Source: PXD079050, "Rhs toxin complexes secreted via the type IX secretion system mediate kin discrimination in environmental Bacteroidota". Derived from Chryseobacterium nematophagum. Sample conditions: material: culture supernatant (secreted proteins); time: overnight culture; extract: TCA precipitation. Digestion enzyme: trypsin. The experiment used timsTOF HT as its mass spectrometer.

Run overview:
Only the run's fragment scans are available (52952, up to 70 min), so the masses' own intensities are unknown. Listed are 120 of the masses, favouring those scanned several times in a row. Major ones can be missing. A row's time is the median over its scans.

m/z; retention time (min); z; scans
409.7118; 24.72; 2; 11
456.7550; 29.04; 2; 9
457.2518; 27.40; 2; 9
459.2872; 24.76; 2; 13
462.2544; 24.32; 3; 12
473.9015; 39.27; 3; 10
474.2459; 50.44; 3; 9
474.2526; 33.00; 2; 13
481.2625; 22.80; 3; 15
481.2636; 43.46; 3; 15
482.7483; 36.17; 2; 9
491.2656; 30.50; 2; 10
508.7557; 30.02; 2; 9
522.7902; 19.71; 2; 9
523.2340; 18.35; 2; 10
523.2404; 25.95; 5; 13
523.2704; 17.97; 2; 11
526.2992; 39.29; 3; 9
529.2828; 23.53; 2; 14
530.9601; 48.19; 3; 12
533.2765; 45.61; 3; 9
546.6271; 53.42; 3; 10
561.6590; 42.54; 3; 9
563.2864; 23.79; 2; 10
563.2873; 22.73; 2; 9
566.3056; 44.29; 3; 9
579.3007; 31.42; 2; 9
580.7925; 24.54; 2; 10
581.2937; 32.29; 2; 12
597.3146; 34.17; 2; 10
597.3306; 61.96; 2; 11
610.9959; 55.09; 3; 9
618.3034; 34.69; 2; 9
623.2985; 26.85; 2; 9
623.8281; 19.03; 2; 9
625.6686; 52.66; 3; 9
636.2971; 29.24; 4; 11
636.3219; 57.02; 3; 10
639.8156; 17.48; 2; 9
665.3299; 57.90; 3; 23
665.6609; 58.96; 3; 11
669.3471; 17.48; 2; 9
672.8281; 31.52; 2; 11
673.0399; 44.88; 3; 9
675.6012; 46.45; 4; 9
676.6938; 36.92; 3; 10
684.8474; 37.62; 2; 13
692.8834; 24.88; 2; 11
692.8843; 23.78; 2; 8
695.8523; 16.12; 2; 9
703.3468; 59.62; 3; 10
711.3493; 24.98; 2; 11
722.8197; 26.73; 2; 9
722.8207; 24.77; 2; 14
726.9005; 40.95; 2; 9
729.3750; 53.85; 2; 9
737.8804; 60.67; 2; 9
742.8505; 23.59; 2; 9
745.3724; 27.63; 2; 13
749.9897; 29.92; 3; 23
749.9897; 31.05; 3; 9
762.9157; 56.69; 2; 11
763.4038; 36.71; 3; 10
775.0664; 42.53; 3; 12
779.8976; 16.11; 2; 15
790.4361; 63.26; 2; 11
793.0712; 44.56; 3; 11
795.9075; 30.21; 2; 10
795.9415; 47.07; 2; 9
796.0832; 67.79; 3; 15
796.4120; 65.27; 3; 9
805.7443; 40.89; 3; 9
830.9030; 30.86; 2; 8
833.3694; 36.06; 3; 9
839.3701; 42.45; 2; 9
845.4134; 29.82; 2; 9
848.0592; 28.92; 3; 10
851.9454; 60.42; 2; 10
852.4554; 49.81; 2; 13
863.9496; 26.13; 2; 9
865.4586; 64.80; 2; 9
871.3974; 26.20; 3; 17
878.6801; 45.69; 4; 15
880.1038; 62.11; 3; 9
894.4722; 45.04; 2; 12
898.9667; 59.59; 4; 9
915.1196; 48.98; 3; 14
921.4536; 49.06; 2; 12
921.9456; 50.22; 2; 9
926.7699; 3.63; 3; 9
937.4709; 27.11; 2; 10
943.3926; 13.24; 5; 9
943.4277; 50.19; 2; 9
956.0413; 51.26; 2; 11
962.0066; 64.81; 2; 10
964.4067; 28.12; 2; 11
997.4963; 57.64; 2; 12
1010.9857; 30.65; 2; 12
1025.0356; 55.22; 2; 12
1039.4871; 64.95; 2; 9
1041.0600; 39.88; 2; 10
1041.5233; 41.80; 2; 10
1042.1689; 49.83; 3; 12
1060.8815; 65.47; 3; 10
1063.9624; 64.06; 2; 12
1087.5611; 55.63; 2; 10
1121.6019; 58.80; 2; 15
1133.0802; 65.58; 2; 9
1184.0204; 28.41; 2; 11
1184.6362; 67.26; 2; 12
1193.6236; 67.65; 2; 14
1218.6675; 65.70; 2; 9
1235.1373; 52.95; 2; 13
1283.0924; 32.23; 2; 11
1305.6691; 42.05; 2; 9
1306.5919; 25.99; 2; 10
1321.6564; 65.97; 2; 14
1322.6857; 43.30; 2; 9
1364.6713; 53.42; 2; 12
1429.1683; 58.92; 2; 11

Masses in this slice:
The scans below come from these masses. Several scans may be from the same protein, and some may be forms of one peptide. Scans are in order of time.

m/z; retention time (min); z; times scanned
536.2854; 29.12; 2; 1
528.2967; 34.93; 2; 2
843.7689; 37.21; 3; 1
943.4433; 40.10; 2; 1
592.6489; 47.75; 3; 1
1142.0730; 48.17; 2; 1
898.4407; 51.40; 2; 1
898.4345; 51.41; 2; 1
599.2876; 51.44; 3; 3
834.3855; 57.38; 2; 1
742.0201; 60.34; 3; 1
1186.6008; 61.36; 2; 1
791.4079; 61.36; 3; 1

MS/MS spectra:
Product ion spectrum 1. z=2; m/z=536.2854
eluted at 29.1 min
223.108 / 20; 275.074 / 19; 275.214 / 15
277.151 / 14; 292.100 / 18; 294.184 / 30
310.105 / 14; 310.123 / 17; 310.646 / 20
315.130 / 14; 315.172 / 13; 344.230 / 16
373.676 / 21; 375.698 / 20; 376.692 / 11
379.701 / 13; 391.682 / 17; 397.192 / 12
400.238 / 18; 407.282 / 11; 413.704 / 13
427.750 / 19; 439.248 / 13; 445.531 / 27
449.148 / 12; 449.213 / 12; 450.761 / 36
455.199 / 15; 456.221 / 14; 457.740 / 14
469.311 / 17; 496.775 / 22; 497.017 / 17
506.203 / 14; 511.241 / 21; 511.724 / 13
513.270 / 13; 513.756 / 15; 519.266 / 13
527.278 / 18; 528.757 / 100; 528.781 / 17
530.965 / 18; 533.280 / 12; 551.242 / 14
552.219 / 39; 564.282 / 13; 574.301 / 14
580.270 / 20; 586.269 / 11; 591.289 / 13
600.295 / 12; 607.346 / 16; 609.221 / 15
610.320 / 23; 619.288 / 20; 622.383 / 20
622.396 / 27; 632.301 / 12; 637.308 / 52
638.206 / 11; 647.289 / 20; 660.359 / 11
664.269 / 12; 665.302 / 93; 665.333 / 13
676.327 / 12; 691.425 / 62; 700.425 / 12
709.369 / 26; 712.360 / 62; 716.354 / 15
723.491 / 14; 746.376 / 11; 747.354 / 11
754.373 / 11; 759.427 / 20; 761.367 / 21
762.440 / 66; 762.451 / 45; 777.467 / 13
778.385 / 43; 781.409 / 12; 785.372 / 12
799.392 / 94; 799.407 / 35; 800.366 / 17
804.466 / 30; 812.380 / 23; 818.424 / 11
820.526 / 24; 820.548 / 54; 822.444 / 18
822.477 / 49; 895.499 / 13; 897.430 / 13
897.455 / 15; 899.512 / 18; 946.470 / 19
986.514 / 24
Match: GDHAGNLIFK - almost certain
Fragment assignments: y2 +FK (294.184), y6 (691.425), y7 +A (762.451), y8 +H (899.512), b6 (552.219), b7 +L (665.302), b8 +I (778.385), y2-NH3 (277.151), b3-H2O (292.100), b7-H2O (647.289), b8-NH3 (761.367), a7 (637.308), prec-H2O^2 (527.278)

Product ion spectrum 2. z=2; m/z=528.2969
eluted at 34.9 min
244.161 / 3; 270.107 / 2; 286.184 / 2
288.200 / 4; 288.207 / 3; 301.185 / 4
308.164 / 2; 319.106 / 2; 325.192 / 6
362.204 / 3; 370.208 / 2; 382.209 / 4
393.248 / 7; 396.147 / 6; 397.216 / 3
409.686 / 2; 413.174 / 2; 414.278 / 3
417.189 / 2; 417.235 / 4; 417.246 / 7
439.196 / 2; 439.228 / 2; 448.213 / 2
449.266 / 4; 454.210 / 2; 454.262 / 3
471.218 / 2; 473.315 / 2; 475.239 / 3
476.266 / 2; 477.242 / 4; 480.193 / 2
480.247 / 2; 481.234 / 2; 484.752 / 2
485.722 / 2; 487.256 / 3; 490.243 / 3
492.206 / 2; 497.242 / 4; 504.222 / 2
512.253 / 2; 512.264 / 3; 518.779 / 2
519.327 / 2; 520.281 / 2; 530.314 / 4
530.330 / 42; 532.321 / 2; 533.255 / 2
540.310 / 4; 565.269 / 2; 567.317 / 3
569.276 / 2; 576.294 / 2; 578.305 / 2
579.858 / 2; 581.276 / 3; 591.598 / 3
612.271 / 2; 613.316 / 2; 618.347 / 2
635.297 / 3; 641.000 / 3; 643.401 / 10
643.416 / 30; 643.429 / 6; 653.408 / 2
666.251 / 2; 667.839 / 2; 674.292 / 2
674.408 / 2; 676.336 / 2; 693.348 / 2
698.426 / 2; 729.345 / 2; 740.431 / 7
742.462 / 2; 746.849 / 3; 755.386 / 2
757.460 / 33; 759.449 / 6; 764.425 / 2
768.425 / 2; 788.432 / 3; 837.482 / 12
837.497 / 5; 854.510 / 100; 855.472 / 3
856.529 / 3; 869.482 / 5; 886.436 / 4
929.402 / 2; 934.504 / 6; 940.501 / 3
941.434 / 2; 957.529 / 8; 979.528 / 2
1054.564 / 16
Match: SNPNIIELR - almost certain
Fragment assignments: y2 +LR (288.200), y3 +E (417.246), y4 +I (530.330), y5 +I (643.416), y6 +N (757.460), y7 +P (854.510), b4 (413.174), y6-NH3 (740.431), y7-NH3 (837.482), y8-NH3^2 (476.266), b4-NH3 (396.147), internal-NPNI (439.228), internal-PNIIE (567.317)

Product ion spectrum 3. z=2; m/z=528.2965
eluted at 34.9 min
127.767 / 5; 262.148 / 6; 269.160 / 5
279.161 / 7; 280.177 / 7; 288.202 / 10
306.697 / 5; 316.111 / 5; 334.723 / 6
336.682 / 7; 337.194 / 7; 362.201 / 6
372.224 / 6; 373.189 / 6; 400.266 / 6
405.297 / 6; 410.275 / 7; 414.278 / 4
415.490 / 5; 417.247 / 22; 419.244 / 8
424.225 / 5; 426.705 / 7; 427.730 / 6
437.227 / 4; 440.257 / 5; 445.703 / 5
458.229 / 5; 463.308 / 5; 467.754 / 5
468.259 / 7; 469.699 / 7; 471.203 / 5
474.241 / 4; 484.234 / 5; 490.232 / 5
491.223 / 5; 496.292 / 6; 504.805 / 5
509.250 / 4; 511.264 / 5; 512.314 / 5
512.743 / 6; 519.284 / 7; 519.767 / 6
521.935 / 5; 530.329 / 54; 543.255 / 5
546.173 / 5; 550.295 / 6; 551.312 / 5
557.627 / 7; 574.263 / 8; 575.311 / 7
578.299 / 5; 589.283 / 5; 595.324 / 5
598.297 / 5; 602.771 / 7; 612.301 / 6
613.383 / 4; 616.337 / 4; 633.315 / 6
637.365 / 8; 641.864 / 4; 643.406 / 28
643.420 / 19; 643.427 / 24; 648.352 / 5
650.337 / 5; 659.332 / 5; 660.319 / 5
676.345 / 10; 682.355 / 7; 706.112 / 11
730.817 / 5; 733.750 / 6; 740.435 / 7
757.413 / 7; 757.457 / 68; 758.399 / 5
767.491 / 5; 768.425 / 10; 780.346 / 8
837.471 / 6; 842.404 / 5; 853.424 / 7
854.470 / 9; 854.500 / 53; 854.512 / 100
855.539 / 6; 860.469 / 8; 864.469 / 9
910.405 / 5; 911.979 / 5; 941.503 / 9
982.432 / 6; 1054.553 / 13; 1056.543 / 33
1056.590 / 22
The same precursor as scan 2 and at about the same time. Shared peaks include that scan's y2, y3, y4, y5, y6 and y7.
Match: SNPNIIELR - almost certain
Fragment assignments: y2 +LR (288.202), y3 +E (417.247), y4 +I (530.329), y5 +I (643.420), y6 +N (757.457), y7 +P (854.512), y4-H2O (512.314), y6-NH3 (740.435), y7-NH3 (837.471), y7-NH3^2 (419.244), prec-H2O^2 (519.284)

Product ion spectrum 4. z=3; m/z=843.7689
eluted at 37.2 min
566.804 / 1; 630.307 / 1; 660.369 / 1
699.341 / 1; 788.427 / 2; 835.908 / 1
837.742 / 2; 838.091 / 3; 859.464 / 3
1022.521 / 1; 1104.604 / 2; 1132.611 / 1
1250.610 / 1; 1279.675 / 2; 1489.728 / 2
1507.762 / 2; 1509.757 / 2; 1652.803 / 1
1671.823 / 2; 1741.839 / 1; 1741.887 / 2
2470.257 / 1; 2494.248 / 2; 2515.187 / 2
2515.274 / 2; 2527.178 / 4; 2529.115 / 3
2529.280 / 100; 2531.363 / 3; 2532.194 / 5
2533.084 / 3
Match: GSLKEDKNFIFNNYAQQNASLK - highly likely
Fragment assignments: y6 (660.369), y7 +Q (788.427), y8 +A (859.464), y9 +Y (1022.521), y11 +NN (1250.610), y12^2 +F (699.341), b6 (630.307), b10 (1132.611), b10^2 (566.804), b11 +F (1279.675), b13 +NN (1507.762), b14^2 +Y (835.908), b15 +A (1741.839), b13-H2O (1489.728), b14-H2O (1652.803), a10 (1104.604), prec-NH3^3 (838.091), prec (2529.280)

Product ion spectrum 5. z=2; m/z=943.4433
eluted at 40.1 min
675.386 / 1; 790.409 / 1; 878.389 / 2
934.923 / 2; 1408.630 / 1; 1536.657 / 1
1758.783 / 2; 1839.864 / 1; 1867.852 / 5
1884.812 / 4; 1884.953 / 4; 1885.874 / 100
Match: KNEGFEGNGYDWASLAK - about even
Fragment assignments: y6 (675.386), y7 +D (790.409), prec-NH3^2 (934.923), prec (1885.874)

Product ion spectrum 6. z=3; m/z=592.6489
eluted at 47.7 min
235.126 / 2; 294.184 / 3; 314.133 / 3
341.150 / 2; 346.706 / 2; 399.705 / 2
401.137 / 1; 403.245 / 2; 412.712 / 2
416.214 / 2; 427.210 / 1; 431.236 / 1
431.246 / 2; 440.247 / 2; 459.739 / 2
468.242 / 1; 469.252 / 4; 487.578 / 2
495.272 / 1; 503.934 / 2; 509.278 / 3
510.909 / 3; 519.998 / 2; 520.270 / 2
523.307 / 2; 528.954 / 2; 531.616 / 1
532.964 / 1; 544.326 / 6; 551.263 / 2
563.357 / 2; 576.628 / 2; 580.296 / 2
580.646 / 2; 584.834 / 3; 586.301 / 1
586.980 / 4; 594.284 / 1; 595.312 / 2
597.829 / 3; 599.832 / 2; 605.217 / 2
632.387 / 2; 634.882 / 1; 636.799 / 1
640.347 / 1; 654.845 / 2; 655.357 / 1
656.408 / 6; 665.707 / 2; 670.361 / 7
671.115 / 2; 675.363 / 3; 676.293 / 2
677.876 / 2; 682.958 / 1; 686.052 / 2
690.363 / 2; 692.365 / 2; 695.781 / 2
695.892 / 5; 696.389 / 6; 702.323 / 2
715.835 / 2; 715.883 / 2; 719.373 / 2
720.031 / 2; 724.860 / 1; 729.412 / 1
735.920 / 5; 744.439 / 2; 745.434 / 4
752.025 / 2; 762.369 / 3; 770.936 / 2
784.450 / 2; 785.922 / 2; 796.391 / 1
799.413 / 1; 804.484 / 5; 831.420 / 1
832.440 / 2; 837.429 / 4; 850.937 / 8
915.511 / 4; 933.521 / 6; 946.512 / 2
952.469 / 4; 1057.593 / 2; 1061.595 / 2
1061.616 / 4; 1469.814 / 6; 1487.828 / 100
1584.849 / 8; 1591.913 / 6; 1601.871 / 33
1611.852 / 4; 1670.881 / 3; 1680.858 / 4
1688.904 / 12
Match: SSNPESLKEFILHFK - almost certain
Fragment assignments: y2 +FK (294.184), y3 +H (431.236), y4 +L (544.326), y6 +FI (804.484), y7 +E (933.521), y8 +K (1061.616), y11^2 +ESL (695.892), y12 +P (1487.828), y13 +N (1601.871), y14 +S (1688.904), y7-H2O (915.511), y12-H2O (1469.814), y13-NH3 (1584.849), y14-H2O (1670.881), b10-H2O^2 (551.263), prec-NH3^3 (586.980), internal-PES (314.133), y11^2 M+1 (696.389)

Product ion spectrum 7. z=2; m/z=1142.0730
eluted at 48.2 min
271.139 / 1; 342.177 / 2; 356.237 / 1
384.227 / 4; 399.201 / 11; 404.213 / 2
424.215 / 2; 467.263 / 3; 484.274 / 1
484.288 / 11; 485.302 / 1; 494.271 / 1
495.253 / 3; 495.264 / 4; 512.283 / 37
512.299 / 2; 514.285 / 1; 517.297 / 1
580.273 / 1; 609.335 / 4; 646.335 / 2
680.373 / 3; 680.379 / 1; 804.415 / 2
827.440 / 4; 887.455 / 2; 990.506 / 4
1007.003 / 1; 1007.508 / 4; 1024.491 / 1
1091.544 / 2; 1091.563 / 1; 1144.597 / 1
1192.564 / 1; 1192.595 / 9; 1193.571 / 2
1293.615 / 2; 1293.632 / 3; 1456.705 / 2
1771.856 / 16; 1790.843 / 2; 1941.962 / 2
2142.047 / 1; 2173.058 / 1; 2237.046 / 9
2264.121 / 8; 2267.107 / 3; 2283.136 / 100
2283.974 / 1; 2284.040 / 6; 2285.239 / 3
Match: AAQAGIPAFYTPAGYGTEIAEGK - almost certain
Fragment assignments: y4 (404.213), y5 +I (517.297), y6 +E (646.335), y8 +GT (804.415), y10 +GY (1024.491), y12 +PA (1192.595), y13 +T (1293.632), y14 +Y (1456.705), y17 +PAF (1771.856), y19 +GI (1941.962), y20^2 +A (1007.003), b3 +AAQ (271.139), b4 +A (342.177), b5 +G (399.201), b6 +I (512.283), b7 +P (609.335), b8 +A (680.373), b9 +F (827.440), b10 +Y (990.506), b11 +T (1091.544), b6-H2O (494.271), b6-NH3 (495.253), a6 (484.288), prec (2283.136), internal-PAFYT (580.273)

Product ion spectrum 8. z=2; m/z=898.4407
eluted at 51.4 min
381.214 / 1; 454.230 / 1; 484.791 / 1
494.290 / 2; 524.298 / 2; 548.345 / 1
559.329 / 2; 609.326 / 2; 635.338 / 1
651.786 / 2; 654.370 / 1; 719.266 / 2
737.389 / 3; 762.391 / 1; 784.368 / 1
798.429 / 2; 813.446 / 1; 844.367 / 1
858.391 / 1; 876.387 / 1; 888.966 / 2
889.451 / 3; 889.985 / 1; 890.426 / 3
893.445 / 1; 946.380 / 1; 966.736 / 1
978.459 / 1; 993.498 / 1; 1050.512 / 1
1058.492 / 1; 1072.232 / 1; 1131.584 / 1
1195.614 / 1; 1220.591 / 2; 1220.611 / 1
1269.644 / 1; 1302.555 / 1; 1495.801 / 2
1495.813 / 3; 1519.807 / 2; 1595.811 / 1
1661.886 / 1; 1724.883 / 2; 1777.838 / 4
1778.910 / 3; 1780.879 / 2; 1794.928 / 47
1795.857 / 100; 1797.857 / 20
Match: KAC[+57.0215]EDDNLIQDLFSK - highly likely
Fragment assignments: y3 +FSK (381.214), y4 +L (494.290), y5 +D (609.326), y6 +Q (737.389), b6 (719.266), b8 +NL (946.380), b11 +IQD (1302.555), b11^2 (651.786), prec (1795.857)

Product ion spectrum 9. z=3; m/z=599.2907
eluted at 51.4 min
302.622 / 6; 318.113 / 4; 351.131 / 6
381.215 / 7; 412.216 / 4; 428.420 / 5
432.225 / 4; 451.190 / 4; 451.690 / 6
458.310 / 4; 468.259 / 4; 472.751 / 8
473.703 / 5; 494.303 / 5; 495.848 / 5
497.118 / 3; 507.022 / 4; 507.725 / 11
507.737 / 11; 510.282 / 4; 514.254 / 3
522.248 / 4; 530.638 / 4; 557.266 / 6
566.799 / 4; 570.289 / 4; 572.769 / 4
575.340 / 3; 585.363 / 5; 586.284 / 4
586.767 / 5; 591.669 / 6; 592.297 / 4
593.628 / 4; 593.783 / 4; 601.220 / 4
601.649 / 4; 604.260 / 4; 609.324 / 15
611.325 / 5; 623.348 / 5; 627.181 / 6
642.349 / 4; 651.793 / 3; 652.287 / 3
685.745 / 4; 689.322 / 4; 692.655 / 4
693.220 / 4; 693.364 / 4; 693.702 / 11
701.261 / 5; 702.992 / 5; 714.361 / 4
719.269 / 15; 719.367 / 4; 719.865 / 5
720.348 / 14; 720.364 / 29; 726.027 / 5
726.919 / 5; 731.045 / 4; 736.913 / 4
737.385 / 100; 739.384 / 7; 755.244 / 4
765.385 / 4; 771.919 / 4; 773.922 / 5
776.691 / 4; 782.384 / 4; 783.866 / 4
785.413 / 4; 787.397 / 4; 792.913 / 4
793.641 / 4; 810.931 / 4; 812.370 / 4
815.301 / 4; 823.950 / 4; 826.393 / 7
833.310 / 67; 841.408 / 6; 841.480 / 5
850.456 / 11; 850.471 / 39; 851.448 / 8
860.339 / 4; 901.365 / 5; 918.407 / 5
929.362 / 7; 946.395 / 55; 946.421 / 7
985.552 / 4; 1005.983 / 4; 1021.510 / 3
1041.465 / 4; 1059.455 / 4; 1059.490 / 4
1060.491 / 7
Same neutral mass as scan 8, at another charge and at about the same time. Recurring here: scan 8's b6, b8, b11^2, y3, y4, y5 and y6.
Match: KAC[+57.0215]EDDNLIQDLFSK - almost certain
Fragment assignments: y3 +FSK (381.215), y4 +L (494.303), y5 +D (609.324), y6 +Q (737.385), y7 +I (850.471), b5^2 (302.622), b6 +D (719.269), b7 +N (833.310), b8 +L (946.395), b8^2 (473.703), b9 +I (1059.490), b11^2 +QD (651.793), y5-NH3 (592.297), y6-H2O (719.367), y6-NH3 (720.364), b6-H2O (701.261), b6-H2O^2 (351.131), b7-H2O (815.301), b8-NH3 (929.362), b9-H2O (1041.465), a8 (918.407)

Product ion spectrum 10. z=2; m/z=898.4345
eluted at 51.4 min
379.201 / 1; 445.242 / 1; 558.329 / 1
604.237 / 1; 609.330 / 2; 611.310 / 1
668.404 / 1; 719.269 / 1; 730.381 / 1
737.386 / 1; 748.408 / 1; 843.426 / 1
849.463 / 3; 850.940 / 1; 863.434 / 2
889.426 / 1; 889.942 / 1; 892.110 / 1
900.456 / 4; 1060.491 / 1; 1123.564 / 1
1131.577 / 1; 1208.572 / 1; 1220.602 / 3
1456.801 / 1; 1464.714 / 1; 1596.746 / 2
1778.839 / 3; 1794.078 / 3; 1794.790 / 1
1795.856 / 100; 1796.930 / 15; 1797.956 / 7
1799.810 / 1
Same neutral mass as scan 9, in a different charge state and at about the same time. Recurring here: that scan's b6, y5 and y6.
Match: KAC[+57.0215]EDDNLIQDLFSK - highly likely
Fragment assignments: y5 (609.330), y6 +Q (737.386), y13 (1596.746), b5 (604.237), b6 +D (719.269), prec-H2O^2 (889.426), prec (1795.856)

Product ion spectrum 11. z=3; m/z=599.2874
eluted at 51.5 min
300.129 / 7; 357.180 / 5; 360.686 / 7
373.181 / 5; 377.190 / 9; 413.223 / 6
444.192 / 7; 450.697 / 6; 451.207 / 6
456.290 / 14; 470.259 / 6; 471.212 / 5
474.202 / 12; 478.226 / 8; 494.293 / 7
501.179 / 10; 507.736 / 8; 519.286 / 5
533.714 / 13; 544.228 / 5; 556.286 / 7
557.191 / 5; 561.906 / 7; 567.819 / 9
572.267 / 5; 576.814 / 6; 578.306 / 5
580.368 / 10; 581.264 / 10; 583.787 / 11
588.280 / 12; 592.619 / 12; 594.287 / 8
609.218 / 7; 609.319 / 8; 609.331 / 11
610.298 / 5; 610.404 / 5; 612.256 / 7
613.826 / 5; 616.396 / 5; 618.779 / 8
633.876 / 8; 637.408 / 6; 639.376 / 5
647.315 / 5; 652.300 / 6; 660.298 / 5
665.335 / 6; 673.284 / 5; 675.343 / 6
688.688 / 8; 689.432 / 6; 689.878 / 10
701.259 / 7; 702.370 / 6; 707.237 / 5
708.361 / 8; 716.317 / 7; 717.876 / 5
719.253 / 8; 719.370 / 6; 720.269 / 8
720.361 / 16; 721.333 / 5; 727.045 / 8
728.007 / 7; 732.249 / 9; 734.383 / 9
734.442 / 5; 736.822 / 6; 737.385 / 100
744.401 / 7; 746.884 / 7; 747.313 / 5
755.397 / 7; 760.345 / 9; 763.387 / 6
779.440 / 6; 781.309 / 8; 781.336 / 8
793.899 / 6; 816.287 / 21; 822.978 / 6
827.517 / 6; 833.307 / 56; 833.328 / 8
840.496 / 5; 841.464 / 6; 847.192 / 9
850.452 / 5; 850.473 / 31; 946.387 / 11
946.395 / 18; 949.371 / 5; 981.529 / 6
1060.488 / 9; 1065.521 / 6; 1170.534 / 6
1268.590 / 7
Same precursor as scan 9 and at about the same time. Recurring here: scan 9's b6, b7, b8, y4, y5, y6 and y7.
Match: KAC[+57.0215]EDDNLIQDLFSK - highly likely
Fragment assignments: y4 (494.293), y5 +D (609.319), y6 +Q (737.385), y7 +I (850.473), b6 (719.253), b7 +N (833.307), b8 +L (946.395), y6-H2O (719.370), y6-NH3 (720.361), y6-NH3^2 (360.686), b6-H2O (701.259), b7-NH3 (816.287), internal-LIQD (470.259)

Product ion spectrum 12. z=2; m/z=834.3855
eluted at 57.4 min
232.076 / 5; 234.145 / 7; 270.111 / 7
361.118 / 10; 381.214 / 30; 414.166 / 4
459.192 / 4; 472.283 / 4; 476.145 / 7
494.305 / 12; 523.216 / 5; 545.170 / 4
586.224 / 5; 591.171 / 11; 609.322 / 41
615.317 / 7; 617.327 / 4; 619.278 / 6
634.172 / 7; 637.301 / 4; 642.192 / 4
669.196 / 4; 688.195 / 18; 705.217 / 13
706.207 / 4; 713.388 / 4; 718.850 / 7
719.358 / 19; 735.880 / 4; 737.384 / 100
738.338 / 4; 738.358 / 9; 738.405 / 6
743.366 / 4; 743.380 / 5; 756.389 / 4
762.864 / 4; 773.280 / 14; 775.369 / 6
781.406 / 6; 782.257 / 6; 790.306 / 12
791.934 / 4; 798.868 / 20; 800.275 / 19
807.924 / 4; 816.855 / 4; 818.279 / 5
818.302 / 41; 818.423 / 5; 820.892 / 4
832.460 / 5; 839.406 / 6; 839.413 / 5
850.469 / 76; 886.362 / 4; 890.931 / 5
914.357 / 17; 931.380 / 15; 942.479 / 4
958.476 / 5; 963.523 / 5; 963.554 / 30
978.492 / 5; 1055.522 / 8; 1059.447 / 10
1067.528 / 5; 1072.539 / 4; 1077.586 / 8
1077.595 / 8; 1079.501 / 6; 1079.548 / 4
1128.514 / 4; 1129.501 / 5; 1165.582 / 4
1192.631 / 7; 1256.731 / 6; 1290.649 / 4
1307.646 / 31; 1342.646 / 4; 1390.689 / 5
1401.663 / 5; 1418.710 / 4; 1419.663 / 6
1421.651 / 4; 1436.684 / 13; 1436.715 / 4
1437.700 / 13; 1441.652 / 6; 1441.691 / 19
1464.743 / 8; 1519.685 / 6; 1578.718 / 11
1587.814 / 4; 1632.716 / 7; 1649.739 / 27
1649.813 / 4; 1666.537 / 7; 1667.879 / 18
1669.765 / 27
Relative to scan 11, this peptide measures about 128.08 Da lighter. Recurring here: that scan's y4, y5, y6 and y7. Moved by the same mass: scan 11's b6 to 591.171 (b5 here), b7 to 705.217 (b6 here), b8 to 818.302 (b7 here).
Match: AC[+57.0215]EDDNLIQDLFSK - almost certain
Fragment assignments: y2 +SK (234.145), y3 +F (381.214), y4 +L (494.305), y5 +D (609.322), y6 +Q (737.384), y7 +I (850.469), y8 +L (963.554), y9 +N (1077.595), y10 +D (1192.631), y11 +D (1307.646), y12 +E (1436.684), y12^2 (718.850), y13^2 +C[+57.0215] (798.868), b2 +AC[+57.0215] (232.076), b3 +E (361.118), b4 +D (476.145), b5 +D (591.171), b6 +N (705.217), b7 +L (818.302), b8 +I (931.380), b9 +Q (1059.447), y7-H2O (832.460), y12-NH3 (1419.663), y13-H2O (1578.718), b6-NH3 (688.195), b8-NH3 (914.357), a7 (790.306)

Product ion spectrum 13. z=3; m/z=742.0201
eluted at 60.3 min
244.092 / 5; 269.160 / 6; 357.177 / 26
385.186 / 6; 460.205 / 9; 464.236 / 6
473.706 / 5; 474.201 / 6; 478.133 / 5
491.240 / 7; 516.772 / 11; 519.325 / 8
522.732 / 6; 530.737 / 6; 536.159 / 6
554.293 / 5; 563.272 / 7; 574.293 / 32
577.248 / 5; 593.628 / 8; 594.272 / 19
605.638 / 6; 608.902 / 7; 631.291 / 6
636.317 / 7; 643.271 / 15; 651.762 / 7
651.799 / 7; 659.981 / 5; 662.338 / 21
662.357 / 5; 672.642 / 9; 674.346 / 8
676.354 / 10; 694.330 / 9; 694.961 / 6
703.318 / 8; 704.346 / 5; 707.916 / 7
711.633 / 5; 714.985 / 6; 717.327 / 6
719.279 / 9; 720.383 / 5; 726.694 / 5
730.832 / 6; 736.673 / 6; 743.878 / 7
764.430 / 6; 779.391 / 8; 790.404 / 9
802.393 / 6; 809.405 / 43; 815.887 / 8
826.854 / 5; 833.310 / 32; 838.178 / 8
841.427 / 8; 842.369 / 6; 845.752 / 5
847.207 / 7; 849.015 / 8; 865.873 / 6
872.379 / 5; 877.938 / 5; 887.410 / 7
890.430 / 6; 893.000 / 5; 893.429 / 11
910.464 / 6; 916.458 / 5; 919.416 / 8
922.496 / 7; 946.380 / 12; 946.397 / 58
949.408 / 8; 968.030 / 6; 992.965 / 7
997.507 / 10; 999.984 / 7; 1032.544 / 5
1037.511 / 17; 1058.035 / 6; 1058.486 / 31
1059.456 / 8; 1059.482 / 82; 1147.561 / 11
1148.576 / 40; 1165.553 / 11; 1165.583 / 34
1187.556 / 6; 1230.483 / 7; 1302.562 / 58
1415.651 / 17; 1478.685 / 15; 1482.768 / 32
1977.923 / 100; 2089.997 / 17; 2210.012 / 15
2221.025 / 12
Against scan 8, this peptide measures about 428.17 Da heavier. Recurring here: that scan's b6, b8 and b11. Shifted by that mass: scan 8's y3 to 809.405 (y7 here), y5 to 1037.511 (y9 here), y6 to 1165.583 (y10 here).
Match: KAC[+57.0215]EDDNLIQDLFSKAELD - almost certain
Fragment assignments: y6 (662.338), y7 +F (809.405), y8 +L (922.496), y9 +D (1037.511), y10 +Q (1165.583), b6 (719.279), b7 +N (833.310), b8 +L (946.397), b8^2 (473.706), b9 +I (1059.482), b10 +Q (1187.556), b10^2 (594.272), b11 +D (1302.562), b12 +L (1415.651), b17 (1977.923), y10-H2O (1147.561), y10-H2O^2 (574.293), y14-NH3^2 (802.393), b11-NH3^2 (643.271), internal-QD (244.092), internal-IQD (357.177)

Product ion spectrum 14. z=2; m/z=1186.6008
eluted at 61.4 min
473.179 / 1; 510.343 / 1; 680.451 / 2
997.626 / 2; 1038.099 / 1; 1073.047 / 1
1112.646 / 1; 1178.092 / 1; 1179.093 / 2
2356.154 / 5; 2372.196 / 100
Match: DLTC[+57.0215]ISNNAGVDDFGLGLLLHK - about even
Fragment assignments: y4 (510.343), y6 +GL (680.451), y9 +FGL (997.626), y10 +D (1112.646), prec-NH3^2 (1178.092), prec (2372.196)

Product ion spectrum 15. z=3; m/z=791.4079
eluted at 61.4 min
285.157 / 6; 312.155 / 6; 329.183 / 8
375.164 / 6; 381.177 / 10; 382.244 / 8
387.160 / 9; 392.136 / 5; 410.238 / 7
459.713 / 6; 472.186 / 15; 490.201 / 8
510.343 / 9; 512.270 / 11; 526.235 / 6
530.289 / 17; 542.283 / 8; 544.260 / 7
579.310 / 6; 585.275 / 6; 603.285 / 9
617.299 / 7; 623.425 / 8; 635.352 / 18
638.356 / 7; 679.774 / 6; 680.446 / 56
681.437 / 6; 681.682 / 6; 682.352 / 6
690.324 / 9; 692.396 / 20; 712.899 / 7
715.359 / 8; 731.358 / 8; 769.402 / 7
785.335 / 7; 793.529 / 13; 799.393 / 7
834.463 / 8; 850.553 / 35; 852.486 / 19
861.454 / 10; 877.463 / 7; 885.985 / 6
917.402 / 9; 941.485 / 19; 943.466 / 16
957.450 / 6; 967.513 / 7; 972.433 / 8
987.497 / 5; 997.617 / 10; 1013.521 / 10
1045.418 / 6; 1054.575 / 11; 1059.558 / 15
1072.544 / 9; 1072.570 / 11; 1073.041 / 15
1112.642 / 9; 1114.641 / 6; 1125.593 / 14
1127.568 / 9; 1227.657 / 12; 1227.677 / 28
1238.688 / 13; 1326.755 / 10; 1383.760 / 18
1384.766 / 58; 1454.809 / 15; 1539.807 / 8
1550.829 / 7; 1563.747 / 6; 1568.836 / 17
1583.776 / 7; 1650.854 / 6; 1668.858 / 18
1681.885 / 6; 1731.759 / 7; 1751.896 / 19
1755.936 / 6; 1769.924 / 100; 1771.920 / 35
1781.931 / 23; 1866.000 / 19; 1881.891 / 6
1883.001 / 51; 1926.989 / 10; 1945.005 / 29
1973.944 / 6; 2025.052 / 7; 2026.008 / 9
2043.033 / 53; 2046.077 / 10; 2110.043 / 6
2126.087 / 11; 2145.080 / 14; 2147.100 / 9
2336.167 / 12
Match: DLTC[+57.0215]ISNNAGVDDFGLGLLLHK - almost certain
Fragment assignments: y4 (510.343), y5 +L (623.425), y6 +G (680.446), y7 +L (793.529), y8 +G (850.553), y9 +F (997.617), y10 +D (1112.642), y11 +D (1227.677), y12 +V (1326.755), y13 +G (1383.760), y13^2 (692.396), y14 +A (1454.809), y15 +N (1568.836), y17 +SN (1769.924), y18 +I (1883.001), y19 +C[+57.0215] (2043.033), y19^3 (681.682), y20^2 +T (1072.544), b4 (490.201), b5 +I (603.285), b6 +S (690.324), y15-H2O (1550.829), y17-H2O (1751.896), y18-NH3 (1866.000), y19-H2O (2025.052), y19-NH3 (2026.008), y19-NH3^2 (1013.521), y20-H2O (2126.087), b3-H2O (312.155), b4-H2O (472.186), b5-H2O (585.275), b17-H2O (1731.759), internal-SNNA (387.160), y20^2 M+1 (1073.041)

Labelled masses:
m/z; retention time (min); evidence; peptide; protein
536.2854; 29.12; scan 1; GDHAGNLIFK; CoA transferase subunit A (A0A3M7LAU4)
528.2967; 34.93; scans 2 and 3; SNPNIIELR; Uncharacterized protein (A0A3M7LCV8)
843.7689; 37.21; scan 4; GSLKEDKNFIFNNYAQQNASLK; Uncharacterized protein (A0A3M7LCV8)
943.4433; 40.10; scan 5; KNEGFEGNGYDWASLAK (uncertain); Immunity protein 51 (A0A3M7L7Z2), if the peptide is right
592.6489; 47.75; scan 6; SSNPESLKEFILHFK; Immunity protein 51 (A0A3M7L7Z2)
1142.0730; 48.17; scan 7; AAQAGIPAFYTPAGYGTEIAEGK; CoA transferase subunit A (A0A3M7LAU4)
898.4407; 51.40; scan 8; KAC[+57.0215]EDDNLIQDLFSK; Immunity protein 51 (A0A3M7L7Z2)
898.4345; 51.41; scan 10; KAC[+57.0215]EDDNLIQDLFSK; Immunity protein 51 (A0A3M7L7Z2)
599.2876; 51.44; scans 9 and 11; KAC[+57.0215]EDDNLIQDLFSK; Immunity protein 51 (A0A3M7L7Z2)
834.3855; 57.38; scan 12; AC[+57.0215]EDDNLIQDLFSK; Immunity protein 51 (A0A3M7L7Z2)
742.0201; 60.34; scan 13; KAC[+57.0215]EDDNLIQDLFSKAELD; Immunity protein 51 (A0A3M7L7Z2)
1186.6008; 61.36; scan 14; DLTC[+57.0215]ISNNAGVDDFGLGLLLHK (uncertain); CoA transferase subunit A (A0A3M7LAU4), if the peptide is right
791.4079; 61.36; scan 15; DLTC[+57.0215]ISNNAGVDDFGLGLLLHK; CoA transferase subunit A (A0A3M7LAU4)

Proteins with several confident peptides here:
- Scans 1, 7 and 15: 3 peptides of CoA transferase subunit A (D1631_12935, A0A3M7LAU4). These scans cover residues 47-68, 110-132 and 160-169 of its 232 residues. Scan 14 may belong here too.
- Scans 2, 3 and 4: 2 peptides of Uncharacterized protein (D1632_00780, A0A3M7LCV8). These scans cover residues 89-97 and 115-136 of its 158 residues.
- Scans 6, 8, 9, 10, 11, 12 and 13: 4 peptides of Immunity protein 51 (D1631_14970, A0A3M7L7Z2). These scans cover residues 83-116 of its 116 residues. Scan 5 may belong here too.